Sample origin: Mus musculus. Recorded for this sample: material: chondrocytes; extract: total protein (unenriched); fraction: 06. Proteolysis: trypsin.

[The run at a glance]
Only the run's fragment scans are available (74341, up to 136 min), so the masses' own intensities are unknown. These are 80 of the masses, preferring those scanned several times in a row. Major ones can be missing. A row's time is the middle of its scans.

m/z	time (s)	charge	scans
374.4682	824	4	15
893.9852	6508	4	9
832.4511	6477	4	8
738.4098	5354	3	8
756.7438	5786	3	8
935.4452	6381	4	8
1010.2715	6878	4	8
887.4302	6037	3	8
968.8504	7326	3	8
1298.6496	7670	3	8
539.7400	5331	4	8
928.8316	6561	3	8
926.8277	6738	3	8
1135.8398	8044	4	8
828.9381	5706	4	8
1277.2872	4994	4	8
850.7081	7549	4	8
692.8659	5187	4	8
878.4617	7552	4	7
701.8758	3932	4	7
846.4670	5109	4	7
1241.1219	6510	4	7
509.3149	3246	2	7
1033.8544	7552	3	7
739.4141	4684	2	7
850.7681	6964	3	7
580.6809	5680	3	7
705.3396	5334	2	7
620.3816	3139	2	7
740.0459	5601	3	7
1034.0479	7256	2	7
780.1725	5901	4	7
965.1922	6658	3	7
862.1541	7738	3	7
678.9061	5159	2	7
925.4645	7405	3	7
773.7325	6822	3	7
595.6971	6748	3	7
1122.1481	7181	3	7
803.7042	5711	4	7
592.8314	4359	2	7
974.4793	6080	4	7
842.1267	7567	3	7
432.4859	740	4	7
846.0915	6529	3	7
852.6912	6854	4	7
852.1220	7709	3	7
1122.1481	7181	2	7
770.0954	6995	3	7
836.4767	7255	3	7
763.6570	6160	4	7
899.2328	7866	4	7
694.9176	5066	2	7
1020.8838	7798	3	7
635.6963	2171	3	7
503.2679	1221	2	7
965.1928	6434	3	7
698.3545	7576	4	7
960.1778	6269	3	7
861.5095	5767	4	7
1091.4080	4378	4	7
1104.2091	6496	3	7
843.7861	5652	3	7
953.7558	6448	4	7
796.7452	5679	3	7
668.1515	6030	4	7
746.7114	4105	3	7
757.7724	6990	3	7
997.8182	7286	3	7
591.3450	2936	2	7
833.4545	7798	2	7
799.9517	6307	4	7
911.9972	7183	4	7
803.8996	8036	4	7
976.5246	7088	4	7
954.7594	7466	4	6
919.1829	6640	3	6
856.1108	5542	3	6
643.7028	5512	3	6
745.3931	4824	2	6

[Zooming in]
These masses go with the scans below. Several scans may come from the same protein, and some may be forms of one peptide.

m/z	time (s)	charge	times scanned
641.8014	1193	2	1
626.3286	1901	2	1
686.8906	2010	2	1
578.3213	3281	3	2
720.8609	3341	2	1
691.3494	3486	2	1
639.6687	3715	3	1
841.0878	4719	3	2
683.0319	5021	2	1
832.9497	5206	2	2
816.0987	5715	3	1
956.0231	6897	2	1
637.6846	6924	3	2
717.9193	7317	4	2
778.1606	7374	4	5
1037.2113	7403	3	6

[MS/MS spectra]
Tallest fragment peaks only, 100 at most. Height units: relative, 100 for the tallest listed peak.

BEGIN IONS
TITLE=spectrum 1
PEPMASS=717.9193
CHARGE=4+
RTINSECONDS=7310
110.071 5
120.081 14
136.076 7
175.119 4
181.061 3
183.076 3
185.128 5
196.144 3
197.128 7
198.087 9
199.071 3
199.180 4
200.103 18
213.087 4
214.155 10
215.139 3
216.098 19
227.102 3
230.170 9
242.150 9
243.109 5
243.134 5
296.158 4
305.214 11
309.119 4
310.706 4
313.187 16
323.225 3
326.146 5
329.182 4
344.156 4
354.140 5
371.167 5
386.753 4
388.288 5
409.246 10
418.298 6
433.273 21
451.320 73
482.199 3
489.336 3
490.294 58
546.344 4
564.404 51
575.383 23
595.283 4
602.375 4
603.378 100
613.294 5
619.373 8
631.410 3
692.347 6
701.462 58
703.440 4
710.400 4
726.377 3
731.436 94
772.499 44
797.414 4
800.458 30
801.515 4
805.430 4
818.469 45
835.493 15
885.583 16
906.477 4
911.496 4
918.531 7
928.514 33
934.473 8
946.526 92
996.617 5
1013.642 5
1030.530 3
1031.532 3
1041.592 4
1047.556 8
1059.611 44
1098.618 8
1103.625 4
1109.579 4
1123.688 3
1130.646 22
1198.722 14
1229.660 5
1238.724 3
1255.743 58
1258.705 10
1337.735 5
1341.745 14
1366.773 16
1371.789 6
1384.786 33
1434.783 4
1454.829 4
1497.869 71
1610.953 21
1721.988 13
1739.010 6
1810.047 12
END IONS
Peak assignments: y1 451.320; y2 564.404; y3 701.462; y4 772.499; y4^2 386.753; y5 885.583; y6 1013.642; y8 1198.722; y9 1255.743; y10 1384.786; y11 1497.869; y12 1610.953; y13 1739.010; y14 1810.047; b1 433.273; b2 490.294; b3 603.378; b4 731.436; b5 818.469; b6 946.526; b7 1059.611; b8 1130.646; b9 1258.705; b10 1371.789; y6-NH3 996.617; y9-NH3 1238.724; y10-H2O 1366.773; y13-NH3 1721.988; b5-H2O 800.458; b6-H2O 928.514; b7-H2O 1041.592; a3 575.383; a4 703.440; a6 918.531; IA internal 185.128; QS-H2O internal 198.087; AQ internal 200.103; LQ-CO internal 214.155; LE-CO internal 215.139; QS internal 216.098; LQ internal 242.150; GGQ internal 243.109; LE internal 243.134; QIA internal 313.187; QSQ-H2O internal 326.146; LQS internal 329.182; QSQ internal 344.156; GGQQ internal 371.167; imm H 110.071; tag ion 305.214
Candidate: [+304.2071]-QGLQSQIAQILEGGQQLAHLK[+304.2071]
Estimated confidence: 99%
Other possibilities: none found
Protein: Nestin (Nes, Q6P5H2)

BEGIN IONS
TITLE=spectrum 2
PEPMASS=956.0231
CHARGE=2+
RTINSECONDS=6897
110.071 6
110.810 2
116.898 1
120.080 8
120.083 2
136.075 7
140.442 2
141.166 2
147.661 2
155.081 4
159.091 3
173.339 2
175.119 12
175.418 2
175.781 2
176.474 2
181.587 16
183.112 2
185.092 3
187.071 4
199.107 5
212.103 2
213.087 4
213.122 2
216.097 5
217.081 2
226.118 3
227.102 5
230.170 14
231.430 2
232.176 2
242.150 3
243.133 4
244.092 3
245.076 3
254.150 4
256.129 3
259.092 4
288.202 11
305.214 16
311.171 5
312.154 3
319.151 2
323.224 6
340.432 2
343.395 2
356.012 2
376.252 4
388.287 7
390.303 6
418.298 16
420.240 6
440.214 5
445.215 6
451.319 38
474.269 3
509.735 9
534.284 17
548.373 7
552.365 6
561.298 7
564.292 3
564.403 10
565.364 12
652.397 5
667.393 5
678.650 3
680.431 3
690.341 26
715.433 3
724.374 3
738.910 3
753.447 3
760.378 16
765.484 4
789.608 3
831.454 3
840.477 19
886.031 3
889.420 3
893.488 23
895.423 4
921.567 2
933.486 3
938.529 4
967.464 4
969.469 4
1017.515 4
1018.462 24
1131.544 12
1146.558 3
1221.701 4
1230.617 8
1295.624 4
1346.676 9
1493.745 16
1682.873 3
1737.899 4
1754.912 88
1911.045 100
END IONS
Peak assignments: y1 175.119; y2 288.202; y4 474.269; y5 561.298; y6 690.341; y9 1017.515; y10 1146.558; y12 1346.676; y13 1493.745; b1 418.298; b2 565.364; b3 652.397; b4 765.484; b8 1221.701; a1 390.303; precursor 1911.045; imm F 120.080; tag ion 305.214
Candidate: [+304.2071]-LFSLELVDESGEIR
Estimated confidence: 99%
Other possibilities: none found
Protein: Replication protein A 70 kDa DNA-binding subunit (Rpa1, Q8VEE4)

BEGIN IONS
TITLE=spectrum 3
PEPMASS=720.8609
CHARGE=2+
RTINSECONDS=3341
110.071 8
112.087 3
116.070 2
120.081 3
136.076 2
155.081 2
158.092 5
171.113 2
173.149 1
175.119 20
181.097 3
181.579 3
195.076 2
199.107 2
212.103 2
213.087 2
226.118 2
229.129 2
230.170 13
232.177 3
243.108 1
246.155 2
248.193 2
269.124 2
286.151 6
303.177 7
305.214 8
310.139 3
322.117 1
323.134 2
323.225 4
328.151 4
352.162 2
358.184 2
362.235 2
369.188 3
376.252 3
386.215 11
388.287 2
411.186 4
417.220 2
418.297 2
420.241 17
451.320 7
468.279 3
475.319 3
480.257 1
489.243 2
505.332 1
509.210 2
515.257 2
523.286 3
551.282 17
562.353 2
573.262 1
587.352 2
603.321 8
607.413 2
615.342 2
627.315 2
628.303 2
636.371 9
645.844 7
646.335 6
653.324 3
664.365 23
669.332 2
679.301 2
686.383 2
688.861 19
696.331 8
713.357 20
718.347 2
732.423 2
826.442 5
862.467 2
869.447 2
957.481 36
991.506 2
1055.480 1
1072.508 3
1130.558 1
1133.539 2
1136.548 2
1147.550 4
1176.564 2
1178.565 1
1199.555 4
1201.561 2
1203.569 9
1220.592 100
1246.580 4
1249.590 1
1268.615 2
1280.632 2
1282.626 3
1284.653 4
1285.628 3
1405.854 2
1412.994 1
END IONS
Peak assignments: y1 175.119; y2 303.177; b1 420.241; b2 551.282; b3 664.365; b5 862.467; b6 991.506; y1-NH3 158.092; y2-NH3 286.151; y3-CH4SO 386.215; y4-CH4SO 515.257; y6-CH4SO 713.357; y7-CH4SO 826.442; y8-CH4SO 957.481; a2 523.286; a3 636.371; precursor-CH4SO^2 688.861; PTE-H2O internal 310.139; PTE internal 328.151; imm R-NH3 112.087; tag ion 305.214
Candidate: [+304.2071]-DMIPTEM[+15.9949]QR
Estimated confidence: 99%
Other possibilities: none found
Protein: Rho guanine nucleotide exchange factor 1 (Arhgef1, Q61210)

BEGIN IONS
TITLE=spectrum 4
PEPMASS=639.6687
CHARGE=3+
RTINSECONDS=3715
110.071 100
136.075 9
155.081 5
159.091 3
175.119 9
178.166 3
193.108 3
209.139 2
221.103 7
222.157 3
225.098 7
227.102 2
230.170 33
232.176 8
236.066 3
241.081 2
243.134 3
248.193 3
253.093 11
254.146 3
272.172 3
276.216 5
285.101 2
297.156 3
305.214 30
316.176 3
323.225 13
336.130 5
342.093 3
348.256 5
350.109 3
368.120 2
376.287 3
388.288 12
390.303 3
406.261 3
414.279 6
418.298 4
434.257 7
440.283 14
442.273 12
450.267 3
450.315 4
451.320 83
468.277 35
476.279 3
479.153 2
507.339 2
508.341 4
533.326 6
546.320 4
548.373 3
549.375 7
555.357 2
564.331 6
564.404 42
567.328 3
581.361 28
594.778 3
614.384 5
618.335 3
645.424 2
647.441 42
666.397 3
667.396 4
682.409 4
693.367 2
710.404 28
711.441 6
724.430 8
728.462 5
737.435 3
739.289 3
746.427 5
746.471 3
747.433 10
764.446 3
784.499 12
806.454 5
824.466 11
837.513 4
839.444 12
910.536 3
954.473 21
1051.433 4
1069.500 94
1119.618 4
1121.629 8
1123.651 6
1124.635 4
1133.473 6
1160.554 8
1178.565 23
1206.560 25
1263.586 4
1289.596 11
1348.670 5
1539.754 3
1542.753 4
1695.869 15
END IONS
Peak assignments: y1 451.320; y2 564.404; y3 711.441; b1 468.277; b2 581.361; b3 710.404; b4 839.444; b5 954.473; b6 1069.500; b7 1206.560; y3-CH4SO 647.441; y4-CH4SO 784.499; b7-H2O^2 594.778; b8-CH4SO 1289.596; a1 440.283; a3 682.409; a7 1178.565; precursor-CH4SO^3 618.335; DH-CO internal 225.098; LE internal 243.134; DH internal 253.093; HM[+15.9949] internal 285.101; DDH internal 368.120; imm H 110.071; imm Y 136.075; tag ion 305.214
Candidate: [+304.2071]-YLEEDDHM[+15.9949]IK[+304.2071]
Estimated confidence: 99%
Other possibilities: none found
Protein: Nestin (Nes, Q6P5H2)

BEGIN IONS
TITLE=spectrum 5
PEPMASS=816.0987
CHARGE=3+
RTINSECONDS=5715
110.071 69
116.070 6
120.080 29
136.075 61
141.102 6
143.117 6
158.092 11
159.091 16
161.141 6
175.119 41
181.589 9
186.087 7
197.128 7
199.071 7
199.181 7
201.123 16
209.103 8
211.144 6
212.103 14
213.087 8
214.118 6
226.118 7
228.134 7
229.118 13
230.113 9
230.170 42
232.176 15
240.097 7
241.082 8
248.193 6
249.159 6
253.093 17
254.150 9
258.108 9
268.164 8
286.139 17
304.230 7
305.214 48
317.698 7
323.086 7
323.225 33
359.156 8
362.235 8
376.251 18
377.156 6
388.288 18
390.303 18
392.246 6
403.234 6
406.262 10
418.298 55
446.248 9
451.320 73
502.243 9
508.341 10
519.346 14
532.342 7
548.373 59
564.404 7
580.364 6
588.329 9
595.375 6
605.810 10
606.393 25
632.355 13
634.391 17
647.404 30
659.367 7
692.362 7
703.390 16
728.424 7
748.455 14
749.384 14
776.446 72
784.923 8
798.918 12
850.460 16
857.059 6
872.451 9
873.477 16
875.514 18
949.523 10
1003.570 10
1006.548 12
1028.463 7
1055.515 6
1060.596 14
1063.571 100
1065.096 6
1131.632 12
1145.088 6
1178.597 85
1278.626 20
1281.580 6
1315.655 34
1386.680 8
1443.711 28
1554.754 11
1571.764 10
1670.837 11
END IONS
Peak assignments: y1 175.119; y5 632.355; y6 703.390; y7 850.460; y8 949.523; y9 1006.548; y10 1063.571; y11 1178.597; y12 1315.655; y14 1443.711; y15 1571.764; y16 1670.837; b1 418.298; b2 519.346; b3 647.404; b4 776.446; b5 875.514; b6 1003.570; b7 1060.596; b8 1131.632; b10^2 692.362; b12^2 749.384; b13^2 798.918; b14^2 872.451; y1-NH3 158.092; y4-NH3 502.243; y15-NH3 1554.754; a1 390.303; a4 748.455; QG internal 186.087; EV-CO internal 201.123; AH internal 209.103; TQ-H2O internal 212.103; GGV internal 214.118; VQ internal 228.134; EV internal 229.118; TQ internal 230.113; QE-H2O internal 240.097; HD internal 253.093; QE internal 258.108; TQE internal 359.156; imm H 110.071; imm F 120.080; tag ion 305.214
Candidate: [+304.2071]-ITQEVQGAHDGGVFALC[+57.0215]ALR
Estimated confidence: 99%
Other possibilities: none found
Protein: Echinoderm microtubule-associated protein-like 2 (Eml2, Q7TNG5)

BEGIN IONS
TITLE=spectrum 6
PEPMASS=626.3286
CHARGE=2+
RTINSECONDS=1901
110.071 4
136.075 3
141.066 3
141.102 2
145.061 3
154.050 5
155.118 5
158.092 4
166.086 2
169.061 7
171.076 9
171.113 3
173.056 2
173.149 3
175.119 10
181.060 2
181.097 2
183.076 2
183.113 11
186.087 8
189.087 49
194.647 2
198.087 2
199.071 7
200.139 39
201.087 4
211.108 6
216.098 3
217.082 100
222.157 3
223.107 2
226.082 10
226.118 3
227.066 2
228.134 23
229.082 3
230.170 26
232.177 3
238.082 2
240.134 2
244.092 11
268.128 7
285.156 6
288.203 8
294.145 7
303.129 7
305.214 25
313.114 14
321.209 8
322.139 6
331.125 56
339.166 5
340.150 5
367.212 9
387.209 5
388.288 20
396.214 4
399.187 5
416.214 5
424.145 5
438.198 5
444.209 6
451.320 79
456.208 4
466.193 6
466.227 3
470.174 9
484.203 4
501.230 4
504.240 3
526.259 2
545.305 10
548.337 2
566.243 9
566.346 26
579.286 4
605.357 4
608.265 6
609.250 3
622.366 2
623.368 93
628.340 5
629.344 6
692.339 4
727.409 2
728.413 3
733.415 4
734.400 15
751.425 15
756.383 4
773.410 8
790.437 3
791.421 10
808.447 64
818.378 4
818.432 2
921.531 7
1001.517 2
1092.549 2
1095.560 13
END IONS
Peak assignments: y1 451.320; y2 566.346; y3 623.368; y4 751.425; y5 808.447; y6 921.531; b2 217.082; b3 331.125; b4 444.209; b5 501.230; y2-H2O 548.337; y3-H2O 605.357; y4-H2O 733.415; y4-NH3 734.400; y4-H2O^2 367.212; y5-H2O 790.437; y5-NH3 791.421; y5-NH3^2 396.214; b2-H2O 199.071; b3-H2O 313.114; b5-NH3 484.203; a2 189.087; a3 303.129; a4 416.214; GD-CO internal 145.061; GQ-CO internal 158.092; LG internal 171.113; GD internal 173.056; GQ internal 186.087; NL-CO internal 200.139; EN-CO internal 216.098; EN-H2O internal 226.082; NL internal 228.134; EN internal 244.092; NLG internal 285.156; tag ion 305.214
Candidate: SENLGQGDK[+304.2071]
Estimated confidence: 99%
Other possibilities: none found
Protein: Replication protein A 70 kDa DNA-binding subunit (Rpa1, Q8VEE4)

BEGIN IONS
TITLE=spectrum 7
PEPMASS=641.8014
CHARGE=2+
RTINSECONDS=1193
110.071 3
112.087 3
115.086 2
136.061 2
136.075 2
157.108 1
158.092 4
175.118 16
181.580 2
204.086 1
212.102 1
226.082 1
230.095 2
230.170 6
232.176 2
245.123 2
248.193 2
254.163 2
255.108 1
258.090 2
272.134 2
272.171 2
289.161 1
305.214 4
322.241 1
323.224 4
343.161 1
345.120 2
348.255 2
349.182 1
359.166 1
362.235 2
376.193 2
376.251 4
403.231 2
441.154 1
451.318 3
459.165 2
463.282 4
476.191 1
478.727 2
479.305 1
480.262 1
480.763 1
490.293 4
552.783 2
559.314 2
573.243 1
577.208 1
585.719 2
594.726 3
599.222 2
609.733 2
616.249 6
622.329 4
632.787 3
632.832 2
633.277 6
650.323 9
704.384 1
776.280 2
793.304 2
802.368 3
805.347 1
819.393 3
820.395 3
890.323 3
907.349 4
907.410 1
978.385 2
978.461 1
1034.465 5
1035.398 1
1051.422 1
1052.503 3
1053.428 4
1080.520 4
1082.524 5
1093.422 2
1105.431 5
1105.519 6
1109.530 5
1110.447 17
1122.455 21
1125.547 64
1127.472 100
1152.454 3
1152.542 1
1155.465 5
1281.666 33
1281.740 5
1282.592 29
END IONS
Peak assignments: y1 175.118; y2 289.161; y3 376.193; y5 633.277; y6 793.304; y7 907.349; b1 376.251; b2 490.293; b3 650.323; b5 907.410; y1-H2O 157.108; y1-NH3 158.092; y2-NH3 272.134; y3-NH3 359.166; y5-NH3 616.249; y6-NH3 776.280; y7-NH3 890.323; a1 348.255; a3 622.329; precursor 1282.592; imm R-NH3 112.087; tag ion 305.214
Candidate: [+304.2071]-ANC[+57.0215]PC[+57.0215]SNR
Estimated confidence: 99%
Other possibilities: none found
Protein: Lysine-specific demethylase 3A (Kdm3a, Q6PCM1)

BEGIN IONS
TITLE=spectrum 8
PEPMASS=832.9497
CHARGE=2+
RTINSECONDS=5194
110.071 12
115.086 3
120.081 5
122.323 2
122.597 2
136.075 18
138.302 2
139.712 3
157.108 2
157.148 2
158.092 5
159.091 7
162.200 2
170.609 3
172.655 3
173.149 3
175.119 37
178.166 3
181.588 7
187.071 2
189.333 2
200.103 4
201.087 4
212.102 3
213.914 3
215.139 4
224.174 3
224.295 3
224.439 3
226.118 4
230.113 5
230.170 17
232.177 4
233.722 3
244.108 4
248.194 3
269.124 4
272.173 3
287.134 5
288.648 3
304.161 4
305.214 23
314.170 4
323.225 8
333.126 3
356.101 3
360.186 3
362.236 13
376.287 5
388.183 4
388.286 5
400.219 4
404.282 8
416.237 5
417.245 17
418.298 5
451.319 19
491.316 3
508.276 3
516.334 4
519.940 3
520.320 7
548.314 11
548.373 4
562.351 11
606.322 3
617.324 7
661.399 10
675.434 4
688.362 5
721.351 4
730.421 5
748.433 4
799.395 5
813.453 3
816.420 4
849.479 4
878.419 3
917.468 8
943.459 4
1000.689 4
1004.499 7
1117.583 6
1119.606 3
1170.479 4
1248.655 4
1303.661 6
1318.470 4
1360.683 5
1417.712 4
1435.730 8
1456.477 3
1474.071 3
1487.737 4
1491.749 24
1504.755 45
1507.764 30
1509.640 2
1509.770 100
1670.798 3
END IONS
Peak assignments: y1 175.119; y2 304.161; y3 417.245; y5 617.324; y6 688.362; y7 816.420; y8 917.468; y9 1004.499; y10 1117.583; y11 1303.661; b1 362.236; b2 548.314; b3 661.399; b4 748.433; b5 849.479; b8 1119.606; b9 1248.655; y1-H2O 157.108; y1-NH3 158.092; y2-NH3 287.134; y3-NH3 400.219; y7-NH3 799.395; b4-H2O 730.421; a2 520.320; AEL internal 314.170; STQA internal 388.183; imm W 159.091; tag ion 305.214
Candidate: [+304.2071]-GWLSTQAAELER
Estimated confidence: 99%
Other possibilities: none found
Protein: Nestin (Nes, Q6P5H2)

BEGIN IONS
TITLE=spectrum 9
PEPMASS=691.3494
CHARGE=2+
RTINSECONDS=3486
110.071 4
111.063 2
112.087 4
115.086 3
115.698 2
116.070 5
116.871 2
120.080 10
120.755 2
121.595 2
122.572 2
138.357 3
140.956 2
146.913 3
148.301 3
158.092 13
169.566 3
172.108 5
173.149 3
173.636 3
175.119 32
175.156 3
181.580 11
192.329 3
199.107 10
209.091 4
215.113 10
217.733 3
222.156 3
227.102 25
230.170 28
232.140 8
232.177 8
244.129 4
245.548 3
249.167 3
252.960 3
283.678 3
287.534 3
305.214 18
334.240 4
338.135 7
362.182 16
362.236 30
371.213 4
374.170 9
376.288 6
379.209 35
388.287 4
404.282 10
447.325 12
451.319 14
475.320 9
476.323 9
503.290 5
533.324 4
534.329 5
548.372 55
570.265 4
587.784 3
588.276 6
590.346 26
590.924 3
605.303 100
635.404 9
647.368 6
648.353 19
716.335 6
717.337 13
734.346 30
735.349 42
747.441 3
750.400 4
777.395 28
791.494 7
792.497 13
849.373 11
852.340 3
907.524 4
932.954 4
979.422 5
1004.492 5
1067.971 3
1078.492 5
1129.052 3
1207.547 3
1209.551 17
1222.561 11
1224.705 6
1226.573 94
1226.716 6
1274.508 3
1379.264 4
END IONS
Peak assignments: y1 175.119; y2 232.140; y3 379.209; y5 605.303; y6 734.346; y7 849.373; b1 404.282; b2 533.324; b3 648.353; b4 777.395; y1-NH3 158.092; y2-NH3 215.113; y3-NH3 362.182; y5-NH3 588.276; y6-H2O 716.335; a1 376.288; PEF internal 374.170; imm R-NH3 112.087; imm F 120.080; tag ion 305.214
Candidate: [+304.2071]-VEDEPEFGR
Estimated confidence: 99%
Other possibilities: none found
Protein: Nestin (Nes, Q6P5H2)

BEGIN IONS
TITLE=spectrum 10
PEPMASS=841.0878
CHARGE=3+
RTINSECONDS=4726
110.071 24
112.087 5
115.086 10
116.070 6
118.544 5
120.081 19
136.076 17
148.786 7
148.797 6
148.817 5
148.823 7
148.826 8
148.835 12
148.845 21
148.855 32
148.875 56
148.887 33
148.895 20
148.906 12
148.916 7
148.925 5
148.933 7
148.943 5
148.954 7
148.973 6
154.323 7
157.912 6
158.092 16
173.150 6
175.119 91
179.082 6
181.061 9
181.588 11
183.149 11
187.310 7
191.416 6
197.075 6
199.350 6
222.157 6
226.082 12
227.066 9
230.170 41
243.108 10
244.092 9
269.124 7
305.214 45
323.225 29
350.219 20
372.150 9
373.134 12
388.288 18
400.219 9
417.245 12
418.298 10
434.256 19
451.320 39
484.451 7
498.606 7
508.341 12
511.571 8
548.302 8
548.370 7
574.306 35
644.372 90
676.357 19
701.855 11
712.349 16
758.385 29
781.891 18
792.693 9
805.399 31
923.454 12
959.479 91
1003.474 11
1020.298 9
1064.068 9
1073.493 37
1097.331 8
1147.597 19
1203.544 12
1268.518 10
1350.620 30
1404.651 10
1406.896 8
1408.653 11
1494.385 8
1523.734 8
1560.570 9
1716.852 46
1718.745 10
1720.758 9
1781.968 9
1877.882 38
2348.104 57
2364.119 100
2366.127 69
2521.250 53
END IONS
Peak assignments: y1 175.119; y3 417.245; y5 644.372; y8 959.479; y10 1203.544; y11 1350.620; y14 1716.852; y15^2 923.454; b1 434.256; b2 548.302; b3 676.357; b4 805.399; b10^2 781.891; b13 1877.882; b14^2 1003.474; y1-NH3 158.092; y3-NH3 400.219; precursor 2521.250; NQE internal 372.150; EDQ internal 373.134; PLRFED internal 758.385; imm R-NH3 112.087; imm F 120.081; tag ion 305.214
Candidate: [+304.2071]-ENQEPLRFEDAEDQVLER
Estimated confidence: 99%
Other possibilities: none found
Protein: Nestin (Nes, Q6P5H2)

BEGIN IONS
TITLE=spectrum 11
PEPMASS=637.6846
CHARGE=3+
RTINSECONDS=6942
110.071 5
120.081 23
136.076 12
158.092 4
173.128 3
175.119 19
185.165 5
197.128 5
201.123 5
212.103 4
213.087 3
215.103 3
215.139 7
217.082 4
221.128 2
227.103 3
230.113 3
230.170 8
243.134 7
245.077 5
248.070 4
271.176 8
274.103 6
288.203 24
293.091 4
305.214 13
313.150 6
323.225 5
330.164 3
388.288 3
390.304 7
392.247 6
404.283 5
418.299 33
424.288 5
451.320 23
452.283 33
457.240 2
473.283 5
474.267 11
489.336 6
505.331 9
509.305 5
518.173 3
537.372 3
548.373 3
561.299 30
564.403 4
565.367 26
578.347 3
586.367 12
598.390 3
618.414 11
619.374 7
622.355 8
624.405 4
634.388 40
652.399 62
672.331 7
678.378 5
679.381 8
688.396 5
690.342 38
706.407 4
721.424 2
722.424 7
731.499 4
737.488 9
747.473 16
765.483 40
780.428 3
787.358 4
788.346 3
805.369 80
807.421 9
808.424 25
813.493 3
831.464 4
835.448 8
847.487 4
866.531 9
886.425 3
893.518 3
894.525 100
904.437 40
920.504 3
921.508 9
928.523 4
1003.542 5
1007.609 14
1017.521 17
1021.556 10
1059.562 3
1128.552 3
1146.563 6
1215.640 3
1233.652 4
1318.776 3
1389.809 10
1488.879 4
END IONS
Same neutral mass as scan 2, at another charge. Shared peaks include scan 2's b4, y1, y2, y4, y5, y6, y9 and y10.
Peak assignments: y1 175.119; y2 288.203; y4 474.267; y5 561.299; y6 690.342; y7 805.369; y8 904.437; y9 1017.521; y10 1146.563; b1 418.299; b2 565.367; b3 652.399; b4 765.483; b5 894.525; b6 1007.609; y1-NH3 158.092; y2-NH3 271.176; y4-NH3 457.240; y6-H2O 672.331; y7-H2O 787.358; y7-NH3 788.346; y8-H2O 886.425; y10-H2O 1128.552; b3-H2O 634.388; b4-H2O 747.473; a1 390.304; a2 537.372; a3 624.405; a4 737.488; a5 866.531; SL-CO internal 173.128; SL internal 201.123; VD internal 215.103; LE-CO internal 215.139; ES internal 217.082; LE internal 243.134; DE internal 245.077; ESG internal 274.103; SLE internal 330.164; imm F 120.081; tag ion 305.214
Candidate: [+304.2071]-LFSLELVDESGEIR
Estimated confidence: 99%
Other possibilities: none found
Protein: Replication protein A 70 kDa DNA-binding subunit (Rpa1, Q8VEE4)

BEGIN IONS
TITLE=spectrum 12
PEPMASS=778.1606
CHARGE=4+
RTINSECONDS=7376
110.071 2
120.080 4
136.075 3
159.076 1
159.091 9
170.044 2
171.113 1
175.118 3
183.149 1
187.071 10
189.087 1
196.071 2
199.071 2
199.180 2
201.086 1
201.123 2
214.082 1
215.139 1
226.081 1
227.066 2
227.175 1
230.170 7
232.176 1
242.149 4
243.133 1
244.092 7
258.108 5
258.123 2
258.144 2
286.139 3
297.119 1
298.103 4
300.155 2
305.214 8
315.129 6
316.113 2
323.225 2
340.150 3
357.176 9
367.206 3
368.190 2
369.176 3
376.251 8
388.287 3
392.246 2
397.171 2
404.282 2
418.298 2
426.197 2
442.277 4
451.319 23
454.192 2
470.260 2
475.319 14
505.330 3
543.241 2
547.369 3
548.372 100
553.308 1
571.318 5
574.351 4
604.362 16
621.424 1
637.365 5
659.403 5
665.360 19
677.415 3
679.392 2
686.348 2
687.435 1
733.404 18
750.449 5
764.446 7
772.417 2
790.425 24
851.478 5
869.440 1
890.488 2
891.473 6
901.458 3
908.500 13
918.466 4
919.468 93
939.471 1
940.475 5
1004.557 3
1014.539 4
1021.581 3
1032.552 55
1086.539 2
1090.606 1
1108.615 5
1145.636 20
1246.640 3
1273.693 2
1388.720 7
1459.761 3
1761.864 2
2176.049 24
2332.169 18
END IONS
Peak assignments: y1 451.319; y2 548.372; y3 677.415; y4 764.446; y5 851.478; y6 908.500; y7 1021.581; y8 1108.615; b1 376.251; b2 475.319; b3 604.362; b4 733.404; b5 790.425; b6 919.468; b7 1032.552; b8 1145.636; b9 1273.693; b10 1388.720; b11 1459.761; y3-H2O 659.403; y6-H2O 890.488; y6-NH3 891.473; y7-NH3 1004.557; y8-H2O 1090.606; b5-H2O 772.417; b6-H2O 901.458; b7-H2O 1014.539; EG-CO internal 159.076; AV internal 171.113; EG internal 187.071; LL-CO internal 199.180; EA internal 201.086; SL internal 201.123; EL-CO internal 215.139; LL internal 227.175; LQ internal 242.149; EL internal 243.133; QD internal 244.092; GEA internal 258.108; AW internal 258.123; SLG internal 258.144; DAV internal 286.139; EEG-H2O internal 298.103; GEL internal 300.155; QDA internal 315.129; EEG internal 316.113; LQD internal 357.176; LLQD internal 470.260; imm W 159.091; tag ion 305.214
Candidate: [+304.2071]-AVEEGELLQDAVGEAWSLGSSEPK[+304.2071]
Estimated confidence: 99%
Other possibilities: none found
Protein: Nestin (Nes, Q6P5H2)

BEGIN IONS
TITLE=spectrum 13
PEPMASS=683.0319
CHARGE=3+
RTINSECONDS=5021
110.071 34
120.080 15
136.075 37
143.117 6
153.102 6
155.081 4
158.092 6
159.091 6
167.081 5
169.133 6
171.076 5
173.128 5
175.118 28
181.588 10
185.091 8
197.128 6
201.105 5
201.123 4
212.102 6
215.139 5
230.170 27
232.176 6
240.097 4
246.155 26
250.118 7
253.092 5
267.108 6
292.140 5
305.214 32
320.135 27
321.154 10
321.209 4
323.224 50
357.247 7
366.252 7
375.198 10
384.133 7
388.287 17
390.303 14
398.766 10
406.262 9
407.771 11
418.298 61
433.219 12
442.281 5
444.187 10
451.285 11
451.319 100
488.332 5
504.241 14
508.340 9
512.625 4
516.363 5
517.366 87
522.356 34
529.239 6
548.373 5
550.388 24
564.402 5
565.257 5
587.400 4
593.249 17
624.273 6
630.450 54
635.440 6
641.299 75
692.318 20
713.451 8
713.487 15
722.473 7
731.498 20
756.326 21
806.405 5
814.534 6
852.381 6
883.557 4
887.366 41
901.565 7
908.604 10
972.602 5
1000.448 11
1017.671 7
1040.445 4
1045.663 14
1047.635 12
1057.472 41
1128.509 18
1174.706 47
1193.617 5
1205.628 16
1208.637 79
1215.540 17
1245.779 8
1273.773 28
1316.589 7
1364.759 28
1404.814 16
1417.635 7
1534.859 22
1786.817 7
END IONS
Peak assignments: y1 175.118; y2 246.155; y3 375.198; y4 504.241; y5 641.299; y5^2 321.154; y6 756.326; y7 887.366; y7^2 444.187; y8 1000.448; y9 1057.472; y9^2 529.239; y10 1128.509; y11 1215.540; y12 1316.589; y13 1417.635; b1 418.298; b2 517.366; b3 630.450; b4 731.498; b8 1047.635; y1-NH3 158.092; y5-NH3 624.273; y9-NH3 1040.445; b4-H2O 713.487; b5-H2O 814.534; b6-H2O 901.565; b7-H2O 972.602; a1 390.303; LT-H2O internal 197.128; LT internal 215.139; DH internal 253.092; HE internal 267.108; MDH internal 384.133; imm H 110.071; tag ion 305.214
Candidate: [+304.2071]-IVLTTSAGIMDHEEAR
Estimated confidence: 99%
Other possibilities: none found
Protein: Small ribosomal subunit protein uS8 (Rps15a, P62245)

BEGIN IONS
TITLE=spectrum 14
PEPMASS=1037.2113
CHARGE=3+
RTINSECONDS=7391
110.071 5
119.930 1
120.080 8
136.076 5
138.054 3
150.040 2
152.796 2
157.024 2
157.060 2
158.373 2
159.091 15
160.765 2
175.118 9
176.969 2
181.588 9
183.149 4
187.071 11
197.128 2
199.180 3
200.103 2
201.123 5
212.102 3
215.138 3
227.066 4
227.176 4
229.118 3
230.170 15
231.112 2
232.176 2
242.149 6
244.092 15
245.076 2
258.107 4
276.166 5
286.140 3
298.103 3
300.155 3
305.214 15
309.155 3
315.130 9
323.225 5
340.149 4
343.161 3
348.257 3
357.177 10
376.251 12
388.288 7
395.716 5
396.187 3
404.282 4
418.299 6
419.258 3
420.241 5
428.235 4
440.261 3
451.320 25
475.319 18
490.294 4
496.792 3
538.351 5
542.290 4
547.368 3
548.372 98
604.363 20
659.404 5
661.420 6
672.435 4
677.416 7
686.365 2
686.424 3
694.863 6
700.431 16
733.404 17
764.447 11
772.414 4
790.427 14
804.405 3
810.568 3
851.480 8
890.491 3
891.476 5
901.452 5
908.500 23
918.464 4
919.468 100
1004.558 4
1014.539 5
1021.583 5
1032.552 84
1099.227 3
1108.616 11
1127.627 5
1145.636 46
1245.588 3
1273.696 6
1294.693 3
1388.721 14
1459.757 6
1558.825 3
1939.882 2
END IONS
Same neutral mass as scan 12, in a different charge state and at about the same time. Recurring here: that scan's y1, y2, y3, y4, y5, y6, y7 and y8.
Peak assignments: y1 451.320; y2 548.372; y3 677.416; y4 764.447; y5 851.480; y6 908.500; y7 1021.583; y8 1108.616; y9 1294.693; b1 376.251; b2 475.319; b3 604.363; b4 733.404; b5 790.427; b6 919.468; b7 1032.552; b8 1145.636; b9 1273.696; b10 1388.721; b11 1459.757; b12 1558.825; y3-H2O 659.404; y6-H2O 890.491; y6-NH3 891.476; y7-NH3 1004.558; b5-H2O 772.414; b6-H2O 901.452; b7-H2O 1014.539; b8-H2O 1127.627; a1 348.257; EG internal 187.071; LL-CO internal 199.180; SL internal 201.123; LL internal 227.176; VE internal 229.118; LQ internal 242.149; QD internal 244.092; GEA internal 258.107; DAV internal 286.140; GEL internal 300.155; QDA internal 315.130; DAVG internal 343.161; LQD internal 357.177; imm W 159.091; tag ion 305.214
Candidate: [+304.2071]-AVEEGELLQDAVGEAWSLGSSEPK[+304.2071]
Estimated confidence: 99%
Other possibilities: none found
Protein: Nestin (Nes, Q6P5H2)

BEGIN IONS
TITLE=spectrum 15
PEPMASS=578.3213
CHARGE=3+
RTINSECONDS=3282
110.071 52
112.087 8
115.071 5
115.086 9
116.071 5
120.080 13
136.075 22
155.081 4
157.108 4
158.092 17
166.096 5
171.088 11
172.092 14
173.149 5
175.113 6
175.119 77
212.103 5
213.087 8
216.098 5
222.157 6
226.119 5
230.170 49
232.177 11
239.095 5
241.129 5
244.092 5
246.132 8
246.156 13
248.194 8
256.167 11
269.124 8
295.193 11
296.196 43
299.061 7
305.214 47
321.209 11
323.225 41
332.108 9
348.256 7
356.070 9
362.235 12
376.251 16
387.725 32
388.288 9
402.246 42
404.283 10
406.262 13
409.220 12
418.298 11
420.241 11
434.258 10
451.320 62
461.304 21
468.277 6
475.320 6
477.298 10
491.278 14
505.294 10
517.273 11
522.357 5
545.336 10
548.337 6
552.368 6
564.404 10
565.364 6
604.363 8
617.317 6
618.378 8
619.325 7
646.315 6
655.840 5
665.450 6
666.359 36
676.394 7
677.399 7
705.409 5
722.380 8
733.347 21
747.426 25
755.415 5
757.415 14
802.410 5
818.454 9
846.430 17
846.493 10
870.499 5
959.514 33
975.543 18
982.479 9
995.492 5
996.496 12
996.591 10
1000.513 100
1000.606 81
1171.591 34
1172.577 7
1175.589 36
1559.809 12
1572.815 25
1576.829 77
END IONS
Peak assignments: y1 175.119; y3 402.246; y4 517.273; y5 646.315; y6 733.347; y7 846.430; y8 959.514; y10 1171.591; b1 406.262; b4^2 387.725; b6 1000.606; b9^2 666.359; y1-H2O 157.108; y1-NH3 158.092; y11-NH3^2 655.840; b2-NH3 545.336; b3-H2O^2 321.209; b4-NH3 757.415; b5-NH3 870.499; SED internal 332.108; imm R-NH3 112.087; tag ion 305.214
Candidate: [+304.2071]-TRPDLISEDVQR
Estimated confidence: 99%
Other possibilities: none found
Protein: Rho guanine nucleotide exchange factor 1 (Arhgef1, Q61210)

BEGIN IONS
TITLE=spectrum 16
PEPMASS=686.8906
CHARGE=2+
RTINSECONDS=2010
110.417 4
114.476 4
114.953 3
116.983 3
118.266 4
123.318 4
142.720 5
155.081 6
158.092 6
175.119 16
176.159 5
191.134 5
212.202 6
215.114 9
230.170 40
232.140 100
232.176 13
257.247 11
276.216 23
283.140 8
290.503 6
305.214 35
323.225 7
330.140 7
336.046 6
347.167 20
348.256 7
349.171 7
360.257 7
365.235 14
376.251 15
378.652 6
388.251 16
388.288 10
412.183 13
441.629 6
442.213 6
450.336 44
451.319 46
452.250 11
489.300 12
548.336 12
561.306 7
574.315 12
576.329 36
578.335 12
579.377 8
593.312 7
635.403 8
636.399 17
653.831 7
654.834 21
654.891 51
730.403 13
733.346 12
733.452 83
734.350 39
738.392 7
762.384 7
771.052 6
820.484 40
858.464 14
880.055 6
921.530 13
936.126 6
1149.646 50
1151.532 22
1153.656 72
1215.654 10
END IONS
Peak assignments: y1 451.319; y2 579.377; y3 636.399; y4 733.452; y5 820.484; y6 921.530; b1 452.250; b2-CH4SO 489.300; b3-CH4SO 576.329; b5-CH4SO 730.403; b6-CH4SO 858.464; precursor-CH4SO^2 654.891; tag ion 305.214
Candidate: [+304.2071]-M[+15.9949]TSPGQK[+304.2071]
Estimated confidence: 99%
Other possibilities: none found
Protein: WD repeat-containing protein 43 (Wdr43, Q6ZQL4)

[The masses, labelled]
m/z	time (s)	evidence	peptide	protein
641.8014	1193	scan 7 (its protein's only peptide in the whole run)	[+304.2071]-ANC[+57.0215]PC[+57.0215]SNR	Kdm3a (rests on one peptide)
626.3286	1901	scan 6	SENLGQGDK[+304.2071]	Rpa1
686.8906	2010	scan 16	[+304.2071]-M[+15.9949]TSPGQK[+304.2071]	Wdr43
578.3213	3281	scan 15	[+304.2071]-TRPDLISEDVQR	Arhgef1
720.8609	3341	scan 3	[+304.2071]-DMIPTEM[+15.9949]QR	Arhgef1
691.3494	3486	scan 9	[+304.2071]-VEDEPEFGR	Nes
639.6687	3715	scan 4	[+304.2071]-YLEEDDHM[+15.9949]IK[+304.2071]	Nes
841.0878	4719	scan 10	[+304.2071]-ENQEPLRFEDAEDQVLER	Nes
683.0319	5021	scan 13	[+304.2071]-IVLTTSAGIMDHEEAR	Rps15a
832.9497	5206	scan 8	[+304.2071]-GWLSTQAAELER	Nes
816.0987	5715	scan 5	[+304.2071]-ITQEVQGAHDGGVFALC[+57.0215]ALR	Eml2
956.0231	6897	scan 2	[+304.2071]-LFSLELVDESGEIR	Rpa1
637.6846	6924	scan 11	[+304.2071]-LFSLELVDESGEIR	Rpa1
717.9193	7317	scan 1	[+304.2071]-QGLQSQIAQILEGGQQLAHLK[+304.2071]	Nes
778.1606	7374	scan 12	[+304.2071]-AVEEGELLQDAVGEAWSLGSSEPK[+304.2071]	Nes
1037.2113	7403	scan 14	[+304.2071]-AVEEGELLQDAVGEAWSLGSSEPK[+304.2071]	Nes

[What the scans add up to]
- Scans 1, 4, 8, 9, 10, 12 and 14: 6 peptides of Nestin (Nes, Q6P5H2). These scans cover residues 124-135, 273-293, 746-763, 897-906, 1271-1294 and 1516-1524 of its 1864 residues.
- Scans 2, 6 and 11: 2 peptides of Replication protein A 70 kDa DNA-binding subunit (Rpa1, Q8VEE4). These scans cover residues 230-243 and 459-467 of its 623 residues.
- Scans 3 and 15: 2 peptides of Rho guanine nucleotide exchange factor 1 (Arhgef1, Q61210). These scans cover residues 123-134 and 555-563 of its 920 residues.